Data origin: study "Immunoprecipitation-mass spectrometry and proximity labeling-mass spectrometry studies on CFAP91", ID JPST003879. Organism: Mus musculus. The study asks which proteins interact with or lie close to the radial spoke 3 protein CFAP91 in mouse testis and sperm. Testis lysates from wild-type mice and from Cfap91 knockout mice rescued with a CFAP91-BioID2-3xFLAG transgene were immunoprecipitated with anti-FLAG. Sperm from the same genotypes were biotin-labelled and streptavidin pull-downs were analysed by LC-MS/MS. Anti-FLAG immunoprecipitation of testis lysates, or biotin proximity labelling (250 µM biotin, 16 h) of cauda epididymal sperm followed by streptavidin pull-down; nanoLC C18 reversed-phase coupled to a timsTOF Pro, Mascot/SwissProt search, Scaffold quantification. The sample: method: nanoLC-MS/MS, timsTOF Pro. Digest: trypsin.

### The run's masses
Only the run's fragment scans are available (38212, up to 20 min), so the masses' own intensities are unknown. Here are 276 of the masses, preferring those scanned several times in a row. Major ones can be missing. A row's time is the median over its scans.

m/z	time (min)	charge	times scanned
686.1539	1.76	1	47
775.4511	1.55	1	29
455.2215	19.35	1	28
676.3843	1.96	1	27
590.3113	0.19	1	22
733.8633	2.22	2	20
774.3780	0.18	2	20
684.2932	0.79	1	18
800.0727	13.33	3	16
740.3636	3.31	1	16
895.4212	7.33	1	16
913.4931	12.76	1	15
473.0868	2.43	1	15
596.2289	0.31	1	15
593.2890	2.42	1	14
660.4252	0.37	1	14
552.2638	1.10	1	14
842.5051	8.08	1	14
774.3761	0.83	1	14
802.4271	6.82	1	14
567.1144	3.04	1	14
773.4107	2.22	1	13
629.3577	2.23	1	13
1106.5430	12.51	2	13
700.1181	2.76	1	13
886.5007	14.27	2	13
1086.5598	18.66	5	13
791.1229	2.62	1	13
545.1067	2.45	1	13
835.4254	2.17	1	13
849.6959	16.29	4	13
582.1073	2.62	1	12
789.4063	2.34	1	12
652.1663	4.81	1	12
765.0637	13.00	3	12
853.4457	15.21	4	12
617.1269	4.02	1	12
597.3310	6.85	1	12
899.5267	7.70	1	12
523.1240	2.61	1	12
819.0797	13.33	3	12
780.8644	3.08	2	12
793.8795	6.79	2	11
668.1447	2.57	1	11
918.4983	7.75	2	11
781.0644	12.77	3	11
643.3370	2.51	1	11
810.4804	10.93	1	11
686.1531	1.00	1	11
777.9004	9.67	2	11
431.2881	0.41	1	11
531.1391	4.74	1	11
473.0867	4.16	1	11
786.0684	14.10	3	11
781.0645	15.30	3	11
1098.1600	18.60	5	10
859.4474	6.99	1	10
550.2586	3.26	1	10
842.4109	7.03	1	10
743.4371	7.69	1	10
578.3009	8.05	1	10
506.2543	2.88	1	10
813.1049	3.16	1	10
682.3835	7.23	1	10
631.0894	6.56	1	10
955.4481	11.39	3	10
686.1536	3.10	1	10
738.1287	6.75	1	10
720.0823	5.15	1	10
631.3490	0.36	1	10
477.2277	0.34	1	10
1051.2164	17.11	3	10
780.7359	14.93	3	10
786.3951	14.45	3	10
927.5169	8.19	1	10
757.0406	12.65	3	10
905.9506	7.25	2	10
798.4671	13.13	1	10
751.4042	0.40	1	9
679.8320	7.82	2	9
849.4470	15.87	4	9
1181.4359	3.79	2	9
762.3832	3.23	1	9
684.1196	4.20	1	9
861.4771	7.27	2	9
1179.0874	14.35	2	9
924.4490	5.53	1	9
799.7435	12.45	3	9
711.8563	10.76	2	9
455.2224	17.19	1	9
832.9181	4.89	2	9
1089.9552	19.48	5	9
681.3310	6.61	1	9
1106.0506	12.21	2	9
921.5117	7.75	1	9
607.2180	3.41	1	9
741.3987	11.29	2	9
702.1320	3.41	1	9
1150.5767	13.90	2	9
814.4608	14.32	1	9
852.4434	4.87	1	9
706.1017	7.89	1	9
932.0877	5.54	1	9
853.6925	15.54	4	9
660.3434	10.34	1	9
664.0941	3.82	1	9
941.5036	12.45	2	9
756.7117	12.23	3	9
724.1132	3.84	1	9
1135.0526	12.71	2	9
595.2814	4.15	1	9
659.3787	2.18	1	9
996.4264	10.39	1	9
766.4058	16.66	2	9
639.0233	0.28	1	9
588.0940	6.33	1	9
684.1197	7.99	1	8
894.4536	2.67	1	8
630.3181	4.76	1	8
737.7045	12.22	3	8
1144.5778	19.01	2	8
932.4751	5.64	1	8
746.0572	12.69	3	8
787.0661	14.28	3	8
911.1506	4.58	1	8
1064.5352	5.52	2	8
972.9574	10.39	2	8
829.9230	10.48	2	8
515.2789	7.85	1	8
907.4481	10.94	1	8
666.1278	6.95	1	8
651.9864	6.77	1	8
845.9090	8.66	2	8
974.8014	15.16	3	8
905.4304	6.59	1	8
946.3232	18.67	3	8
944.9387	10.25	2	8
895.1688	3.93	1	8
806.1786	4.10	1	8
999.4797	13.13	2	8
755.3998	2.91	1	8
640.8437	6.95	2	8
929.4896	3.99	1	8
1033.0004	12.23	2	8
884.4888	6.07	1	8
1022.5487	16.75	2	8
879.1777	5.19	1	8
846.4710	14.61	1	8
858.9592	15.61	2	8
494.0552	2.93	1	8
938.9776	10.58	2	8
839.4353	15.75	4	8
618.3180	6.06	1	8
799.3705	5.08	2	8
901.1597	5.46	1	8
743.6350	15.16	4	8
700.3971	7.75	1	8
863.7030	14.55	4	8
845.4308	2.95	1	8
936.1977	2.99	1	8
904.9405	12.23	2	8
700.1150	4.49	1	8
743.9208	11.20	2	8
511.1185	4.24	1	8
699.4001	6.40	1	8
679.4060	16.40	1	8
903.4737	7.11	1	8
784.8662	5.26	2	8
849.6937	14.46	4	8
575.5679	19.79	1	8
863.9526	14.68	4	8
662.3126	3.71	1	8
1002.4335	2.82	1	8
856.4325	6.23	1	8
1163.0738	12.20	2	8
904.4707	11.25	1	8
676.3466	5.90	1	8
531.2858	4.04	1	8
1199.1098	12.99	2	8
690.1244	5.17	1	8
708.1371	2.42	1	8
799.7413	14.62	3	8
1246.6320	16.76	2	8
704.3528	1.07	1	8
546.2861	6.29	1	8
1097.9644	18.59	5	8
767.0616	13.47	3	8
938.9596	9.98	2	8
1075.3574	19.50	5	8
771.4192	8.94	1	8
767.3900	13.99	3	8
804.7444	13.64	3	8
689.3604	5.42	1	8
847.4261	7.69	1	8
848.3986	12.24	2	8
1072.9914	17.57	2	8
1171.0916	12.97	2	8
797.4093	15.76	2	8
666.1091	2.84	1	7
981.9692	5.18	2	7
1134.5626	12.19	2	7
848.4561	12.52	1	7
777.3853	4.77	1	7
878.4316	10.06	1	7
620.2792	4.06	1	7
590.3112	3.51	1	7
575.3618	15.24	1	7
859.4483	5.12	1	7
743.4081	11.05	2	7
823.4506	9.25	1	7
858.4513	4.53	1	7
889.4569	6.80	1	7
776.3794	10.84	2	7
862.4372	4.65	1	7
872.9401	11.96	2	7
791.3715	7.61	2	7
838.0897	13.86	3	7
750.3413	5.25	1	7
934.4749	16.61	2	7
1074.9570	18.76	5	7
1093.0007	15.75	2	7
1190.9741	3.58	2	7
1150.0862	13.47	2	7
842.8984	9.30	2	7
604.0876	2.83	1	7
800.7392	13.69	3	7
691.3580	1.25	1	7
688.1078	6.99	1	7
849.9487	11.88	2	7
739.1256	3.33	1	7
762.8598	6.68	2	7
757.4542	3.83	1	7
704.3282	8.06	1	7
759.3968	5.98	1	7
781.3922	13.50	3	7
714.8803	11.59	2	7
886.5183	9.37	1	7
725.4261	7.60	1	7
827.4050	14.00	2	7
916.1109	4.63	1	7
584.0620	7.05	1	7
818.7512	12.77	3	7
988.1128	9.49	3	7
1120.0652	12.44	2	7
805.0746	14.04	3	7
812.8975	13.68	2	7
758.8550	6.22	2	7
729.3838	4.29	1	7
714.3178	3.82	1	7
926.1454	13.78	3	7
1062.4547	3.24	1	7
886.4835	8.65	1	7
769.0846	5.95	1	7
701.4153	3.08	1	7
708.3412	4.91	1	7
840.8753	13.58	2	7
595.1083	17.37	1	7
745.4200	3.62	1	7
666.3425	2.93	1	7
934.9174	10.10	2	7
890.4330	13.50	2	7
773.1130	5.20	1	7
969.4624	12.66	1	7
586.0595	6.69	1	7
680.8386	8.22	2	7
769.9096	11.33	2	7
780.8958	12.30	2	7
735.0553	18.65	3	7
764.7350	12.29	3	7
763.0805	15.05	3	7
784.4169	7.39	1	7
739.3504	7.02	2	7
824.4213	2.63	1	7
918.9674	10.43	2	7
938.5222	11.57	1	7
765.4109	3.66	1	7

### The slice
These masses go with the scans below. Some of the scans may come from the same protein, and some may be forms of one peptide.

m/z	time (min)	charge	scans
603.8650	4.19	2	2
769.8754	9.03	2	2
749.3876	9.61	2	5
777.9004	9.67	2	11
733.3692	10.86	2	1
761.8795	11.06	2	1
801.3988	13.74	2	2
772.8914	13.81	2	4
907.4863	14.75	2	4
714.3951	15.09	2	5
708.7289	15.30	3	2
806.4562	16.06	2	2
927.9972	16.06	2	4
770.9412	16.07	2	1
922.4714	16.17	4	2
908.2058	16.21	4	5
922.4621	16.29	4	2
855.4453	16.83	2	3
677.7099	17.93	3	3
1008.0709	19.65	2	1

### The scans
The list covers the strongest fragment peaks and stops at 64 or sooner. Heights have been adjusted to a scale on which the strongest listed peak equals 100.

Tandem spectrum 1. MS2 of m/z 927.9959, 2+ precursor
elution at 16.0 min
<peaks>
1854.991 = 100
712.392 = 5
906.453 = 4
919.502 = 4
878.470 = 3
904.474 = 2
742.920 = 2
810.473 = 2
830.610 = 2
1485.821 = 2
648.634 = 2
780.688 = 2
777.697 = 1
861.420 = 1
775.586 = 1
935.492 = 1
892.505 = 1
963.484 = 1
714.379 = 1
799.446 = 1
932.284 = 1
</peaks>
Candidate sequences: {"GEALDLLH(cam)GSLFLSTPK": 0.35}
Ions assigned:
b7 712.392
y13^2+ 742.920
y14^2+ 799.446
a8 878.470
y8 892.505
b8 906.453
parent-NH3^2+ 919.502
a9 935.492
b9 963.484
parent 1854.991

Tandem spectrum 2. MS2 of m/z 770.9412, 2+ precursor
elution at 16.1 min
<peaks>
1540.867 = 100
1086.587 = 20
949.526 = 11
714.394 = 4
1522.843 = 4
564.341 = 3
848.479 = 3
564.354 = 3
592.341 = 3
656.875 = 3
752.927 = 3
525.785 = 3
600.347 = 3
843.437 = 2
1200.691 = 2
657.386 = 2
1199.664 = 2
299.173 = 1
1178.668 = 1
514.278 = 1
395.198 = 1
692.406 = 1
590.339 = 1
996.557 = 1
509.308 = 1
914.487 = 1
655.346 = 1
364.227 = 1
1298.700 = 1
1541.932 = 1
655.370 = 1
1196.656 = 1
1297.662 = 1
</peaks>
Candidate sequences: {"LDLLHGSLFLSTPK": 0.99}
Ions assigned:
int. LHGS 395.198
b5 592.341
y11^2+ 600.347
y12^2+ 656.875
y6 692.406
y13^2+ 714.394
y9 949.526
b9 996.557
y10 1086.587
b11-H2O 1178.668
b11 1196.656
y11 1199.664
parent 1540.867

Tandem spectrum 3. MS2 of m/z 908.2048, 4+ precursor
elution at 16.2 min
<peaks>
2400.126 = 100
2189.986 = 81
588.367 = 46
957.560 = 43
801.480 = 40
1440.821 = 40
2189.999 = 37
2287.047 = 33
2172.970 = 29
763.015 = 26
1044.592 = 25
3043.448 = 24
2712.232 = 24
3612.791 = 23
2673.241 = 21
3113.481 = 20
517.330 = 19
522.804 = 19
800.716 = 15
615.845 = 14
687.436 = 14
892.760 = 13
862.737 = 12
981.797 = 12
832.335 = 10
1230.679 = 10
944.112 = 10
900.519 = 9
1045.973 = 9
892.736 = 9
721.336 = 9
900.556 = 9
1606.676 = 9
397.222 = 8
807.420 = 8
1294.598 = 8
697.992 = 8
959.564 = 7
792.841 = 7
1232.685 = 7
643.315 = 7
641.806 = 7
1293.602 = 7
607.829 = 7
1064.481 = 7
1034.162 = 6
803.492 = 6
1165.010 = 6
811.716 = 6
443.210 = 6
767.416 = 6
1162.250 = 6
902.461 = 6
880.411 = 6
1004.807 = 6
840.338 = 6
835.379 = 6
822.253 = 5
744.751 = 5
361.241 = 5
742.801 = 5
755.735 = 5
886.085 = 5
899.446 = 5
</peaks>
Candidate sequences: {"LGVNPTSC(cam)HGWVLGEHGDSSVPIWSGVNVAGVTLK": 0.90}
Ions assigned:
y3 361.241
int. PIW 397.222
y5 517.330
y11^2+ 522.804
y6 588.367
y12^2+ 615.845
y7 687.436
b22^3+ 763.015
b23^3+ 800.716
y8 801.480
b24^3+ 862.737
y9 900.556
y10 957.560
b28^3+ 981.797
y11 1044.592
b20^2+ 1045.973
y12 1230.679
b24^2+ 1293.602
y14 1440.821
b21-NH3 2172.970
b21 2189.999
b22 2287.047
b23 2400.126
b25 2673.241
b26-H2O 2712.232
b30 3113.481

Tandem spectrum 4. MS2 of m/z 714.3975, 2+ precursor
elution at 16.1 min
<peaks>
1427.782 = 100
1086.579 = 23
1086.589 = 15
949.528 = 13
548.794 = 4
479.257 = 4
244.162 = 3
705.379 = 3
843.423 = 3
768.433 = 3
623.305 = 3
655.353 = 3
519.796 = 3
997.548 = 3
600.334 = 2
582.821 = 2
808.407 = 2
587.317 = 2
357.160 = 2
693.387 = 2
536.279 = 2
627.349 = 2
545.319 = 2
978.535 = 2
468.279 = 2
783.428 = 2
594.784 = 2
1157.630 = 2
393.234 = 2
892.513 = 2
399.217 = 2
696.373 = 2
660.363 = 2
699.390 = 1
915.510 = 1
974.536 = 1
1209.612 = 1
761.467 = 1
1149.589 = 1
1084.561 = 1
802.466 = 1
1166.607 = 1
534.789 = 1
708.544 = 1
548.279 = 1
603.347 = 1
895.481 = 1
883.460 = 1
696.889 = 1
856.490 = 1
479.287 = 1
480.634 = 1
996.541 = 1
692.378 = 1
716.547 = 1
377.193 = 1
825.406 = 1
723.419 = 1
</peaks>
Against scan 2, this peptide measures about 113.09 Da lighter. Shared peaks include that scan's y9, y10 and y11^2+. Moved by the same mass: scan 2's b5 to 479.257 (b4 here), b9 to 883.460 (b8 here).
Candidate sequences: {"DLLHGSLFLSTPK": 0.99}
Ions assigned:
y2 244.162
int. LSTP 399.217
b4 479.257
y10-H2O^2+ 534.789
b5 536.279
y5 545.319
y11^2+ 600.334
b6 623.305
y6 692.378
parent-H2O^2+ 705.379
b8 883.460
y8 892.513
y9 949.528
b9-H2O 978.535
b9 996.541
y10 1086.589
b11-H2O 1166.607
parent 1427.782

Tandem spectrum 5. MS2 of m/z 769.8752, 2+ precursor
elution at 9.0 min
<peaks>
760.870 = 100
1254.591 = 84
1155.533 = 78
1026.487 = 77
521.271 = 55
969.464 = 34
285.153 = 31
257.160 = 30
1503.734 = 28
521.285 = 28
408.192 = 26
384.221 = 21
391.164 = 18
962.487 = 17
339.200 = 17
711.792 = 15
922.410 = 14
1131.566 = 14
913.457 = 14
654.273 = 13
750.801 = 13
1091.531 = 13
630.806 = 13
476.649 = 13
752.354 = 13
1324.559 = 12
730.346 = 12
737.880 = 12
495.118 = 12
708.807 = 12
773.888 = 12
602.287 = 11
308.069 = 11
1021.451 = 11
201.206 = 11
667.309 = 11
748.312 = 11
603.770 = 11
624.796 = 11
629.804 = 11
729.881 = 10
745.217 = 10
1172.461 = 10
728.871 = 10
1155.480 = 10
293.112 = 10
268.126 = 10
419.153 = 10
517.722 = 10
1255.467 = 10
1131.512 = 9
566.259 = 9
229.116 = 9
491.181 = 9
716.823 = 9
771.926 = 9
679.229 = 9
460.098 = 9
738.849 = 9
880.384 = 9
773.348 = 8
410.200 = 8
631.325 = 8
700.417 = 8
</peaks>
Candidate sequences: {"(cam)-QVVEGGYEVLNM(ox)K": 0.70}
Ions assigned:
int. VE 229.116
a2 257.160
b2-NH3 268.126
b2 285.153
int. YE 293.112
b3 384.221
y3-NH3 391.164
y3 408.192
y4 521.271
parent-CH4SO^2+ 737.880
parent-H2O^2+ 760.870
b7-NH3 773.348
y9-CH4SO 962.487
y8 969.464
y9 1026.487
y10-CH4SO 1091.531
b10 1131.566
y10 1155.533
y11 1254.591

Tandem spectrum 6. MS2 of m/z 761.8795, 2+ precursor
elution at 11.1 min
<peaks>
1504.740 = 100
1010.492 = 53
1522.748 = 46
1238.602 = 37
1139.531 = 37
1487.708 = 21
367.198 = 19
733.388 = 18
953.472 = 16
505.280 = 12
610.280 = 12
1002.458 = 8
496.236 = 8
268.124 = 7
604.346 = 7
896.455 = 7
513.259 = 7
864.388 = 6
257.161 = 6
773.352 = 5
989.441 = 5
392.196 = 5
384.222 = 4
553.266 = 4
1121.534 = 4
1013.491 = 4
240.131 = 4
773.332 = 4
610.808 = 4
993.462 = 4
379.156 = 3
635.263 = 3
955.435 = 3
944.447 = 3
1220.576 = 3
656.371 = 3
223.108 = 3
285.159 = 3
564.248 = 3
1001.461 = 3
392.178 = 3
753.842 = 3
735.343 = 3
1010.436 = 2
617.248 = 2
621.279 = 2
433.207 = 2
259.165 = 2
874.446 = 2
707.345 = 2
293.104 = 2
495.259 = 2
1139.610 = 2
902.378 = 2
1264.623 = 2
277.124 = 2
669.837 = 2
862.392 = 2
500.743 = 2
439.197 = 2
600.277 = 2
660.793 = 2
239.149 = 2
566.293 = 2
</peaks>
Candidate sequences: unknown

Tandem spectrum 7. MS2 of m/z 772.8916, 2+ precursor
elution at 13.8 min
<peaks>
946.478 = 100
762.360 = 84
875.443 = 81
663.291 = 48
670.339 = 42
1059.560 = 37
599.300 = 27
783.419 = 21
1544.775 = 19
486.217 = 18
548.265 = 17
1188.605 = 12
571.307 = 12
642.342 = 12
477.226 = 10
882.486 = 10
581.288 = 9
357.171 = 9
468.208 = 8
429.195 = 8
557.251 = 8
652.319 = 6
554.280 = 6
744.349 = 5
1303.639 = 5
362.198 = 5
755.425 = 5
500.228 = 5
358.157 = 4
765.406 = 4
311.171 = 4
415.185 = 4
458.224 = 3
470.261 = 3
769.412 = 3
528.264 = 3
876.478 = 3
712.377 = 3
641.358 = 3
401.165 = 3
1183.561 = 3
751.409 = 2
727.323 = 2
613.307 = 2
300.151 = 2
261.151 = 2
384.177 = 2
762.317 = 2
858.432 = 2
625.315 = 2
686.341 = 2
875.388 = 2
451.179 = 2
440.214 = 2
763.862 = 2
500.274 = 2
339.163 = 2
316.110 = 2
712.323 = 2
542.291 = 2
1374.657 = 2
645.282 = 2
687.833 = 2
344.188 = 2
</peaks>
Candidate sequences: {"GLADELALVDADTNK": 0.99}
Ions assigned:
y2 261.151
int. LAD 300.151
int. ADE 316.110
b4-H2O 339.163
y3-H2O 344.188
b4 357.171
int. DEL 358.157
y3 362.198
int. VDAD 401.165
int. LADE 429.195
a5 458.224
b5-H2O 468.208
y4 477.226
b5 486.217
y5 548.265
a6 571.307
b6-H2O 581.288
b6 599.300
a7 642.342
y6-H2O 645.282
y12^2+ 652.319
y6 663.291
b7 670.339
y13^2+ 687.833
y7-H2O 744.349
a8 755.425
y7 762.360
b8-H2O 765.406
b8 783.419
y8 875.443
b9 882.486
y9 946.478
y10 1059.560
b12 1183.561
y11 1188.605
y12 1303.639
y13 1374.657
parent 1544.775

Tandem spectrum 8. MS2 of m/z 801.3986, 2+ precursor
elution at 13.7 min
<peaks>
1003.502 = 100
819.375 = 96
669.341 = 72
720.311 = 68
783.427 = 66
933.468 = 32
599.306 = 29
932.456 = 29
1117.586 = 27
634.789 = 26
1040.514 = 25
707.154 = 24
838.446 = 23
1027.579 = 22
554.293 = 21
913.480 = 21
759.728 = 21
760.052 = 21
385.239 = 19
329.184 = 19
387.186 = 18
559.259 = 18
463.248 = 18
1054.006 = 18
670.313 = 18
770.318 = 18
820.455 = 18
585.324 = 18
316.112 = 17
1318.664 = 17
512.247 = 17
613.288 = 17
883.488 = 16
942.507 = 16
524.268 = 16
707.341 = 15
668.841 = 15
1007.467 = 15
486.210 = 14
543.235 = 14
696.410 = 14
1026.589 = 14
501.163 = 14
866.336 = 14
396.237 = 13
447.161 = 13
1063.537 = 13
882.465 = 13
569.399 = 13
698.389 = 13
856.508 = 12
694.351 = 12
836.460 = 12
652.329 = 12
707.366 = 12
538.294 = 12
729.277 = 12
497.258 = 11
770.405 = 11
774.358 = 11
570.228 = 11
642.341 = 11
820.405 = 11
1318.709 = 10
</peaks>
Candidate sequences: {"GLADELALVD(cam)ADTNK": 0.20, "GLADELALVDAD(cam)TNK": 0.20}
Same sequence; the site is what is uncertain.
Ions assigned for the first candidate:
int. ADE 316.112
b5 486.210
b6 599.306
b7-H2O 652.329
y13-H2O^2+ 707.341
y6 720.311
b8 783.427
y7 819.375
y8 932.456
y9 1003.502

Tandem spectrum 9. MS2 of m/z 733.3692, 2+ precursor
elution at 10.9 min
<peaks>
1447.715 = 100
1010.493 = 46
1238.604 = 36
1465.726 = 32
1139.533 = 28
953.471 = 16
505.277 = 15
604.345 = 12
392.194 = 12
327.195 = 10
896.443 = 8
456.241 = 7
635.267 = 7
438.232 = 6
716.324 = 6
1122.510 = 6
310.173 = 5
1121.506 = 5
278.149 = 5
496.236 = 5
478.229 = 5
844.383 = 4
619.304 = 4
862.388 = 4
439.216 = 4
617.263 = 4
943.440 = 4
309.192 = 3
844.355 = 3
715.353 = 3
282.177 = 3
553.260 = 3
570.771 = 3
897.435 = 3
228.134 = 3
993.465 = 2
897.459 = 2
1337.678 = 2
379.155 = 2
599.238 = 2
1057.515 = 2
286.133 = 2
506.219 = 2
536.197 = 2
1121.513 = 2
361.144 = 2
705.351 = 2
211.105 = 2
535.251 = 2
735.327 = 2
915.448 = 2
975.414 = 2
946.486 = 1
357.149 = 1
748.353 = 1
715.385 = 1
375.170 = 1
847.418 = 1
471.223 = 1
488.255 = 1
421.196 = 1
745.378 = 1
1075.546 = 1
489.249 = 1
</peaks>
Candidate sequences: {"QVVEGGYEVLNMK": 0.99}
Ions assigned:
b2-NH3 211.105
b2 228.134
y2 278.149
b3-H2O 309.192
b3-NH3 310.173
y3-NH3 375.170
y3 392.194
b4-H2O 438.232
b4-NH3 439.216
b4 456.241
y4-NH3 488.255
b5-NH3 496.236
y4 505.277
b6-NH3 553.260
y5 604.345
y6-H2O 715.385
b7-NH3 716.324
b8-H2O 844.383
b8 862.388
y7 896.443
b9-H2O 943.440
y8 953.471
y9-NH3 993.465
y9 1010.493
b10-NH3 1057.515
y10-H2O 1121.513
y10-NH3 1122.510
y10 1139.533
y11 1238.604
y12 1337.678
parent 1465.726

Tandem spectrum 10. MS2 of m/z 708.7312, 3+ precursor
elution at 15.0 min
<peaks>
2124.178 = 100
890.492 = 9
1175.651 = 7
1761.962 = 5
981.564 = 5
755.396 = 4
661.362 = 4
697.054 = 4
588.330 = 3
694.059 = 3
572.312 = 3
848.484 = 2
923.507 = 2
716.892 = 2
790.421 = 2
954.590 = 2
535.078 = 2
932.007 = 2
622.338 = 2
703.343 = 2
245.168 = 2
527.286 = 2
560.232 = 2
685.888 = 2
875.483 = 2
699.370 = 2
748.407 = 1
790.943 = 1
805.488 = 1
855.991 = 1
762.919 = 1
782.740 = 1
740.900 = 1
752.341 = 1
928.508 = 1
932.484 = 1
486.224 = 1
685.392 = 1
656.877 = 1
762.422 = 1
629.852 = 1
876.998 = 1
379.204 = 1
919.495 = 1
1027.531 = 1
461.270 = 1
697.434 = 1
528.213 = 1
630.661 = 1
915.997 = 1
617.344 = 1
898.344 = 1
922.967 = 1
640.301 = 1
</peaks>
Candidate sequences: {"LRGEALDLLH(cam)GSLFLSTPK": 0.40}
Ions assigned:
int. SLFL 461.270
b5 527.286
y10^2+ 572.312
b10^2+ 588.330
y12^2+ 685.392
y12^2+ iso1 685.888
b13^2+ 716.892
b7 755.396
b14^2+ 790.421
y14-NH3^2+ 790.943
y7 805.488
y8-NH3 875.483
b16^2+ 890.492
y17-NH3^2+ 919.495
b17-H2O^2+ 932.007
b17-NH3^2+ 932.484
b9 981.564
b10 1175.651
b16-H2O 1761.962
parent 2124.178

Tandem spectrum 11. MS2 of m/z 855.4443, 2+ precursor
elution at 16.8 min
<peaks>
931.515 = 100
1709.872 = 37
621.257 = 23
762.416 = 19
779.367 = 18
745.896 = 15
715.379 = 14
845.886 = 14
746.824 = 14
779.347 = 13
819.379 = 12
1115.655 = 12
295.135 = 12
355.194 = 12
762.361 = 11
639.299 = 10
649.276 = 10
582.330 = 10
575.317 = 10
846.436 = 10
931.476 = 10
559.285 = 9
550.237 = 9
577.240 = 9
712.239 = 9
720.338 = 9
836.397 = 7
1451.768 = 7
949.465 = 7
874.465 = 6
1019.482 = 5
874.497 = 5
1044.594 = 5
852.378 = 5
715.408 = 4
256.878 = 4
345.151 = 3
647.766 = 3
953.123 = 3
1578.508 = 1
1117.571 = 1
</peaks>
Candidate sequences: {"GYTSWAIGLSVTDLAR": 0.90}
Ions assigned:
y5 575.317
b5-H2O 577.240
b7 779.367
b8 836.397
parent-H2O^2+ 846.436
y8 874.497
b9-H2O 931.476
y9 931.515
b9 949.465
y10 1044.594
y11 1115.655
b11-H2O 1117.571
parent 1709.872

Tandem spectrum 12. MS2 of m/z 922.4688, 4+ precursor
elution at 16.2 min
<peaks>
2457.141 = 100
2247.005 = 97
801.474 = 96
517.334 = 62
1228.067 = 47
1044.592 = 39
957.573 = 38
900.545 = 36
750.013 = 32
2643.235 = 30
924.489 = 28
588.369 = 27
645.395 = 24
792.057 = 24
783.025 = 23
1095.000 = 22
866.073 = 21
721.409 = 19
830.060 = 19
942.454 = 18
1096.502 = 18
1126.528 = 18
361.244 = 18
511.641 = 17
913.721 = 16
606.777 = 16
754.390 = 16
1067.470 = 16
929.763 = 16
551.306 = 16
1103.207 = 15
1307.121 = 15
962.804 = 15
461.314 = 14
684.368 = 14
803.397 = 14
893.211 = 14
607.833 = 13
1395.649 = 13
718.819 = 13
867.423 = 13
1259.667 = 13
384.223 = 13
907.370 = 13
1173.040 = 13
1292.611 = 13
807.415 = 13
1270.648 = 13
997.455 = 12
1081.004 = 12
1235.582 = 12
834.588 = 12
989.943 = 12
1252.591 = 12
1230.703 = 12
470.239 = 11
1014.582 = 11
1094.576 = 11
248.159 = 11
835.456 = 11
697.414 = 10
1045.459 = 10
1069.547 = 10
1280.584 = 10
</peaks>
Candidate sequences: {"LGVNPTSC(cam)H(cam)GWVLGEHGDSSVPIWSGVNVAGVTLK": 0.10, "LGVNPTSC(cam)HGWVLGEH(cam)GDSSVPIWSGVNVAGVTLK": 0.10, "LGVNPTSC(cam)HGWVLGEHGD(cam)SSVPIWSGVNVAGVTLK": 0.05}
Same sequence; the site is what is uncertain.
Ions assigned for the first candidate:
y3 361.244
b4 384.223
y5 517.334
y6 588.369
y8 801.474
y9 900.545
b26^3+ 929.763
y10 957.573
b27^3+ 962.804
y11 1044.592
y30^3+ 1069.547
y12 1230.703
b21 2247.005
b23 2457.141
b24 2643.235

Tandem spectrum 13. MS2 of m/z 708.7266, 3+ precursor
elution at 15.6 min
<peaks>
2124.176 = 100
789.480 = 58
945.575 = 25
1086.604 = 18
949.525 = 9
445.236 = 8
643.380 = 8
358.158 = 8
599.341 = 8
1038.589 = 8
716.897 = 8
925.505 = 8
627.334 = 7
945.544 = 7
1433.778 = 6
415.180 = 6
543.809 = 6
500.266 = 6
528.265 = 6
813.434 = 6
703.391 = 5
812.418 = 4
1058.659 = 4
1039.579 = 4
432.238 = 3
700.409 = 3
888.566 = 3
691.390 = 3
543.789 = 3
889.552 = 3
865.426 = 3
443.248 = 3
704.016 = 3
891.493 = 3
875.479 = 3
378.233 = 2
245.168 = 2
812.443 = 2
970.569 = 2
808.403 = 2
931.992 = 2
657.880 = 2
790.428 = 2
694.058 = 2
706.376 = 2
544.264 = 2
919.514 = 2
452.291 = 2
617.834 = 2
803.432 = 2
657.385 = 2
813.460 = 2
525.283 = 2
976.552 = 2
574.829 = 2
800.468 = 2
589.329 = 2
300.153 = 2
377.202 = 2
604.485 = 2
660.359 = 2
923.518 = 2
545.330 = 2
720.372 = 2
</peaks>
Candidate sequences: {"(cam)-LRGEALDLLHGSLFLSTPK": 0.20, "LRGEALD(cam)LLHGSLFLSTPK": 0.05}
Same sequence; the site is what is uncertain.
Ions assigned for the first candidate:
y4 432.238
y10^2+ 543.809
y5 545.330
b12^2+ 660.359
b13^2+ 716.897
b14^2+ 790.428
b7 812.418
y8-NH3 875.479
b8 925.505
b17-H2O^2+ 931.992
y9 949.525
b9 1038.589
y10 1086.604
parent 2124.176

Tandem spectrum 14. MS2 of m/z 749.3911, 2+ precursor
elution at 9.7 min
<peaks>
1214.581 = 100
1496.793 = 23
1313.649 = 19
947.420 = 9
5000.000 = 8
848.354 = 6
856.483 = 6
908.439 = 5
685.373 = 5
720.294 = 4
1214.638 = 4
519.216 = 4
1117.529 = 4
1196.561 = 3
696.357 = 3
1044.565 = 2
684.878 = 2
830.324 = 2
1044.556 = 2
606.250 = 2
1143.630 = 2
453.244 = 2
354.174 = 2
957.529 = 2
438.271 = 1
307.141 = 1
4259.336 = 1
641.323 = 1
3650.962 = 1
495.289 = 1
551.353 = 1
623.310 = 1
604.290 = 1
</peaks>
Candidate sequences: {"AIVPGIVQNSPDC(cam)K": 0.99}
Ions assigned:
y2 307.141
b5 438.271
int. PGIVQ 495.289
y4 519.216
b6 551.353
y5 606.250
y6 720.294
y7 848.354
y8 947.420
y10 1117.529
y11-H2O 1196.561
y11 1214.581
y12 1313.649

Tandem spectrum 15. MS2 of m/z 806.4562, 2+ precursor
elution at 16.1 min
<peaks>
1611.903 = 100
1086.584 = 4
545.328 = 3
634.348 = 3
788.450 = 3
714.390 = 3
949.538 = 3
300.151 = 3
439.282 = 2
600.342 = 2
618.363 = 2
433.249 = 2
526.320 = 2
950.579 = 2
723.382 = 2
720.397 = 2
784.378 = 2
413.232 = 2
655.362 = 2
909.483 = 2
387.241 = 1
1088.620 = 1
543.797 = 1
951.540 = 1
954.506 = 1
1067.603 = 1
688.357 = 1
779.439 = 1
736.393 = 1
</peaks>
Relative to scan 2, this peptide measures about 71.03 Da heavier. The peaks in common include scan 2's y9, y10, y11^2+ and y13^2+. Shifted by that mass: scan 2's b9 to 1067.603 (b10 here).
Candidate sequences: {"ALDLLHGSLFLSTPK": 0.99}
Ions assigned:
b3 300.151
b4 413.232
b5 526.320
y10^2+ 543.797
y5 545.328
y11^2+ 600.342
b12^2+ 634.348
y13^2+ 714.390
b7 720.397
y7-NH3 788.450
y9 949.538
b10 1067.603
y10 1086.584
parent 1611.903

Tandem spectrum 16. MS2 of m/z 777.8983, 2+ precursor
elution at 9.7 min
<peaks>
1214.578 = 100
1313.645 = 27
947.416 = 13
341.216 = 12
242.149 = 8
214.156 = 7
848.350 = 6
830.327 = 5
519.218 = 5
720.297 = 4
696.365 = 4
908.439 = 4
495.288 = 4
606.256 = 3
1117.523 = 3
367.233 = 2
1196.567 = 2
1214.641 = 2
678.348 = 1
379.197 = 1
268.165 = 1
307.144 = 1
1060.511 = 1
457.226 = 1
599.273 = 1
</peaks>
Compared with scan 14, the neutral mass is about 57.01 Da heavier. The peaks in common include scan 14's y4, y5, y6, y7, y8, y10, y11 and y12. Shifted by that mass: scan 14's b5 to 495.288.
Candidate sequences: {"(cam)-AIVPGIVQNSPDC(cam)K": 0.70}
Ions assigned:
a2 214.156
b2 242.149
int. PGI 268.165
y2 307.144
b3 341.216
int. IVPG 367.233
b5 495.288
y4 519.218
y11-NH3^2+ 599.273
y5 606.256
y6 720.297
y7-H2O 830.327
y7 848.350
y8 947.416
y9 1060.511
y10 1117.523
y11-H2O 1196.567
y11 1214.578
y12 1313.645

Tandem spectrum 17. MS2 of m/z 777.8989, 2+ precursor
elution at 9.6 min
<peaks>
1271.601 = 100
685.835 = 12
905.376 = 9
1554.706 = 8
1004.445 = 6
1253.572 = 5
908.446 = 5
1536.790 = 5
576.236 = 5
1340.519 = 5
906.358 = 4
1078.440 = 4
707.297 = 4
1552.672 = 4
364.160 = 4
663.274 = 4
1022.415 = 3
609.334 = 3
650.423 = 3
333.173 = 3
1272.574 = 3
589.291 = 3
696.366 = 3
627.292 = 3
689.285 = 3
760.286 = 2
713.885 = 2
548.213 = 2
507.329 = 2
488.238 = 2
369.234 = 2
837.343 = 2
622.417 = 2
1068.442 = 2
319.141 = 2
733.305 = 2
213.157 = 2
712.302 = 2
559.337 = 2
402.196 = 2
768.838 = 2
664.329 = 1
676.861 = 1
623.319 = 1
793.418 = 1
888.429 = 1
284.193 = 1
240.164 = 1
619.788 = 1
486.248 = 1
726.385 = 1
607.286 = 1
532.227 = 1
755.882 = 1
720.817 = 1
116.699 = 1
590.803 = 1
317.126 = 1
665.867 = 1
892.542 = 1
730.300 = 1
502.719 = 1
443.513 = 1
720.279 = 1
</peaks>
Candidate sequences: {"AIVPGIVQNSPD(cam)C(cam)K": 0.30, "AIVPGIVQNSPDC(cam)K(cam)": 0.10}
Same sequence; the site is what is uncertain.
Ions assigned for the first candidate:
int. IV 213.157
b3 284.193
y8^2+ 502.719
y4 576.236
int. PGIVQN 609.334
y11-H2O^2+ 627.292
b7 650.423
y5 663.274
y12^2+ 685.835
y6-NH3 760.286
b9 892.542
y7 905.376
y8 1004.445
y11-H2O 1253.572
y11 1271.601

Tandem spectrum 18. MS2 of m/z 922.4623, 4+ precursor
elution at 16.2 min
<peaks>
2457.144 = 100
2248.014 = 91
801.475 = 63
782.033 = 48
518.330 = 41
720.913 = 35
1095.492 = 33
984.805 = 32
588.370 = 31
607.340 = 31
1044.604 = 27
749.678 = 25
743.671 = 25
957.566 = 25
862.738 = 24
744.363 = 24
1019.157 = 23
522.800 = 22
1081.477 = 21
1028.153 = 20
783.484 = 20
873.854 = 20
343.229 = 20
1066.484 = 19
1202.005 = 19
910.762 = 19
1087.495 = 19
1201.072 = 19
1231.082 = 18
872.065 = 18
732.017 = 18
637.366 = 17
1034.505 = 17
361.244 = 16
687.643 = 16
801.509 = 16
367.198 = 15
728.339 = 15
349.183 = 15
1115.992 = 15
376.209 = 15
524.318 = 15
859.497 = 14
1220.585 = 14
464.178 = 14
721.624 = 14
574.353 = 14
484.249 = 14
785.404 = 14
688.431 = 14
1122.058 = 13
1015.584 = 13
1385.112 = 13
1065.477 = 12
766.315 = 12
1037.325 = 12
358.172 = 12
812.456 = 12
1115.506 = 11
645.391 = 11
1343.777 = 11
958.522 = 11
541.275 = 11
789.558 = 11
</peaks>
Candidate sequences: {"(cam)-LGVNPTSC(cam)HGWVLGEHGDSSVPIWSGVNVAGVTLK": 0.25, "LGVNPTSC(cam)H(cam)GWVLGEHGDSSVPIWSGVNVAGVTLK": 0.05}
Same sequence; the site is what is uncertain.
Ions assigned for the first candidate:
y3-H2O 343.229
int. SGVN 358.172
y3 361.244
y11^2+ 522.800
int. PIWSG 541.275
y6 588.370
y12-NH3^2+ 607.340
b19^3+ 687.643
y14^2+ 720.913
b21^3+ 749.678
b22^3+ 782.033
y8 801.475
b25^3+ 910.762
y10 957.566
y11 1044.604
b20-H2O^2+ 1065.477
b21-NH3^2+ 1115.506
b23-NH3^2+ 1220.585
y13 1343.777
b23 2457.144

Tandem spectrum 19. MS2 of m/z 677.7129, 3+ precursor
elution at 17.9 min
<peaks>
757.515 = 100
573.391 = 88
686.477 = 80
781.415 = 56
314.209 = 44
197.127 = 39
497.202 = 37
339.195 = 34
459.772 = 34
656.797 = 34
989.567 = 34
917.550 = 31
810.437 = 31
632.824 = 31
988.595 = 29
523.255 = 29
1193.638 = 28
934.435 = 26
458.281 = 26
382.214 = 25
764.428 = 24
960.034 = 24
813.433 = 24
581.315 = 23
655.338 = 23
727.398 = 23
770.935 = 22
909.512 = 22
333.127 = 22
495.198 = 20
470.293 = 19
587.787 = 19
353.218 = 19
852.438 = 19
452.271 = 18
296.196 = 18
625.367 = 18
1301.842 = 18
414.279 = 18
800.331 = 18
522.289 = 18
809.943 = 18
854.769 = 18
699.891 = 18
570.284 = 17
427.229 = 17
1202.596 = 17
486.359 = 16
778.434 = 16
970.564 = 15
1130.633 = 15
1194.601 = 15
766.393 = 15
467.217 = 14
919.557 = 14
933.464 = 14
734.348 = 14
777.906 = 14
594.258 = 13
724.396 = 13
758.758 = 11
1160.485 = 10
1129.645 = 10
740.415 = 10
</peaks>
Candidate sequences: {"ITVVGVGNVGM(ox)AC(cam)AISILLK": 0.90}
Ions assigned:
b2-H2O 197.127
b3-H2O 296.196
b3 314.209
b5 470.293
y4 486.359
y5 573.391
y6 686.477
y7 757.515
y15^2+ 781.415
y16^2+ 809.943
y16^2+ iso1 810.437
y8 917.550
y9-H2O 970.564
y9 988.595

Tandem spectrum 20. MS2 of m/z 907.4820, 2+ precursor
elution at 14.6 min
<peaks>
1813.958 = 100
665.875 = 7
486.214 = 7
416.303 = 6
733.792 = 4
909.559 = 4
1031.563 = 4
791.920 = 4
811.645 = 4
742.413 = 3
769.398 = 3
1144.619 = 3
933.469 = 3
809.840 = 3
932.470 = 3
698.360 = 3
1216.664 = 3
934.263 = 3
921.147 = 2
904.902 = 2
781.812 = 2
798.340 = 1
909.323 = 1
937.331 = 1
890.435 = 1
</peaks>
Compared with scan 7, this peptide measures about 269.18 Da heavier. The peaks in common include that scan's b5. Shifted by that mass: scan 7's y6 to 932.470 (y8 here), y8 to 1144.619 (y10 here).
Candidate sequences: {"GLADELALVDADTNKLR": 0.90}
Ions assigned:
b5 486.214
y8 932.470
y8 iso1 933.469
y10 1144.619
parent 1813.958

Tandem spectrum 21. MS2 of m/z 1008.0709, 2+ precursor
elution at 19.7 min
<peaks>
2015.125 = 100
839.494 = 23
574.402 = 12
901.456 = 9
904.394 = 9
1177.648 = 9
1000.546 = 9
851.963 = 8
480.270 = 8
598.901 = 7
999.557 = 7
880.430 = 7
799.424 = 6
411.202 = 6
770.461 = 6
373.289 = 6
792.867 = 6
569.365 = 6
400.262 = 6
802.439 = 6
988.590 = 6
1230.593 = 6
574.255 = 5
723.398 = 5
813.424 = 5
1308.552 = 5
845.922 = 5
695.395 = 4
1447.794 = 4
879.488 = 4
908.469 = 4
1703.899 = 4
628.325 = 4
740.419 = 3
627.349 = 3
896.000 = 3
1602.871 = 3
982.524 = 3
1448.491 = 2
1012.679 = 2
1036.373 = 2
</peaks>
Candidate sequences: {"ITVVGVGNVGMAC(cam)AISILLK": 0.90}
Ions assigned:
b6 569.365
y13^2+ 695.395
b8-NH3 723.398
b8 740.419
b9 839.494
b10-NH3 879.488
y9 988.590
parent-NH3^2+ 999.557
y16 1602.871
parent 2015.125

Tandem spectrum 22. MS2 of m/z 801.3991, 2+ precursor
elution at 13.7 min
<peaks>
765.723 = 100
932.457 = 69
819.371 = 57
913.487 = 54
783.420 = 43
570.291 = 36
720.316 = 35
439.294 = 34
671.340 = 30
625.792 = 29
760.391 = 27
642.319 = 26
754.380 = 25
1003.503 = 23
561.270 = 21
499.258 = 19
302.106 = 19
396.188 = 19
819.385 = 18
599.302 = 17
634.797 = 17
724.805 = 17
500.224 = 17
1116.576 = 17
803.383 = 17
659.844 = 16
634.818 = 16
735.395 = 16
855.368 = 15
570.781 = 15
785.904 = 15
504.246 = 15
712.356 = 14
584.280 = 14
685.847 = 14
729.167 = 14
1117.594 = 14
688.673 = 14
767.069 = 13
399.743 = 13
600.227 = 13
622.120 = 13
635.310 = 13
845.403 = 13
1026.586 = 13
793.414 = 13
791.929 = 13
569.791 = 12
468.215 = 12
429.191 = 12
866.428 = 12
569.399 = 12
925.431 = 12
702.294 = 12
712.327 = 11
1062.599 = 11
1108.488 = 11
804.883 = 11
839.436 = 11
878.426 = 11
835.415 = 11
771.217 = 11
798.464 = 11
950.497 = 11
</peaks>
Candidate sequences: {"GLADELALVD(cam)ADTNK": 0.20, "GLADELALVDAD(cam)TNK": 0.20}
Same sequence; the site is what is uncertain.
Ions assigned for the first candidate:
b5-H2O 468.215
b6 599.302
y6-H2O 702.294
y6 720.316
b8 783.420
y7 819.385
y8 932.457
y9 1003.503
y10 1116.576

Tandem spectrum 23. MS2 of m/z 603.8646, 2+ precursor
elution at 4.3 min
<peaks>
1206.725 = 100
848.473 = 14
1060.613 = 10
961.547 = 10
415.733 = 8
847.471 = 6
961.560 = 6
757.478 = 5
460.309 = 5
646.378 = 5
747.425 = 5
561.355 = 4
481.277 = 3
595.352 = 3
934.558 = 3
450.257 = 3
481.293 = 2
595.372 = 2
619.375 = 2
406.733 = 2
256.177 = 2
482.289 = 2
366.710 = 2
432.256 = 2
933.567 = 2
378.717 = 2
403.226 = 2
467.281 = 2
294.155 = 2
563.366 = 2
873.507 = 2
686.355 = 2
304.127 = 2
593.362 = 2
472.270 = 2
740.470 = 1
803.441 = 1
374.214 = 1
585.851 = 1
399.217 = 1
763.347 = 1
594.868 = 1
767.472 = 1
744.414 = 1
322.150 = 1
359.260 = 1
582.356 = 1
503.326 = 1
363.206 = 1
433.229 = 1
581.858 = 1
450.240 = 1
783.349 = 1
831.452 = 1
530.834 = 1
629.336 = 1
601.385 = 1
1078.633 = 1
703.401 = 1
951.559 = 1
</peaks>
Candidate sequences: {"RVH(cam)PVTTLVK": 0.90}
Ions assigned:
b2 256.177
y3 359.260
b6^2+ 374.214
b7-H2O^2+ 415.733
b3-NH3 433.229
b3 450.257
y4 460.309
y8-H2O^2+ 467.281
b8-H2O^2+ 472.270
b8^2+ 481.277
y5 561.355
parent-H2O^2+ 594.868
parent-NH3^2+ 595.352
b5 646.378
b6 747.425
y7 757.478
b7-NH3 831.452
b7 848.473
y8-H2O 933.567
y8 951.559
b8 961.560
b9 1060.613
parent 1206.725

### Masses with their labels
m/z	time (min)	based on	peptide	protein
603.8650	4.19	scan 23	RVH(cam)PVTTLVK	Ldhc
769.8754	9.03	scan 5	(cam)-QVVEGGYEVLNM(ox)K (uncertain)	Ldhc, if the peptide is right
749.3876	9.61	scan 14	AIVPGIVQNSPDC(cam)K	Ldhc
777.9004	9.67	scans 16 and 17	(cam)-AIVPGIVQNSPDC(cam)K (uncertain)	Ldhc, if the peptide is right
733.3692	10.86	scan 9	QVVEGGYEVLNMK	Ldhc
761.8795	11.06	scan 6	unknown	-
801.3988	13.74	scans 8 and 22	GLADELALVD(cam)ADTNK (only a guess)	Ldhc, if the peptide is right
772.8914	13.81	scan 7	GLADELALVDADTNK	Ldhc
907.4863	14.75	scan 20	GLADELALVDADTNKLR	Ldhc
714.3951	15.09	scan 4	DLLHGSLFLSTPK	Ldhc
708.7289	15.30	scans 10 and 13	LRGEALDLLH(cam)GSLFLSTPK (only a guess)	Ldhc, if the peptide is right
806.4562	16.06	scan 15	ALDLLHGSLFLSTPK	Ldhc
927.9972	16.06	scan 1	GEALDLLH(cam)GSLFLSTPK (only a guess)	Ldhc, if the peptide is right
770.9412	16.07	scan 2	LDLLHGSLFLSTPK	Ldhc
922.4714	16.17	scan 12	LGVNPTSC(cam)H(cam)GWVLGEHGDSSVPIWSGVNVAGVTLK (only a guess)	Ldhc, if the peptide is right
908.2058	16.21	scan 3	LGVNPTSC(cam)HGWVLGEHGDSSVPIWSGVNVAGVTLK	Ldhc
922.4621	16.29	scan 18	(cam)-LGVNPTSC(cam)HGWVLGEHGDSSVPIWSGVNVAGVTLK (only a guess)	Ldhc, if the peptide is right
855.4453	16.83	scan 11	GYTSWAIGLSVTDLAR	Ldhc
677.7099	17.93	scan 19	ITVVGVGNVGM(ox)AC(cam)AISILLK	Ldhc
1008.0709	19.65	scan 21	ITVVGVGNVGMAC(cam)AISILLK	Ldhc

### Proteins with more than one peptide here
- Scans 2, 3, 4, 7, 9, 11, 14, 15, 19, 20, 21 and 23: 11 peptides of L-lactate dehydrogenase C chain (Ldhc, P00342). These scans cover residues 23-59, 62-76, 119-132, 178-212, 233-261 and 269-278 of its 332 residues. Scans 1, 5, 8, 10, 12, 13, 16, 17, 18 and 22 may belong here too.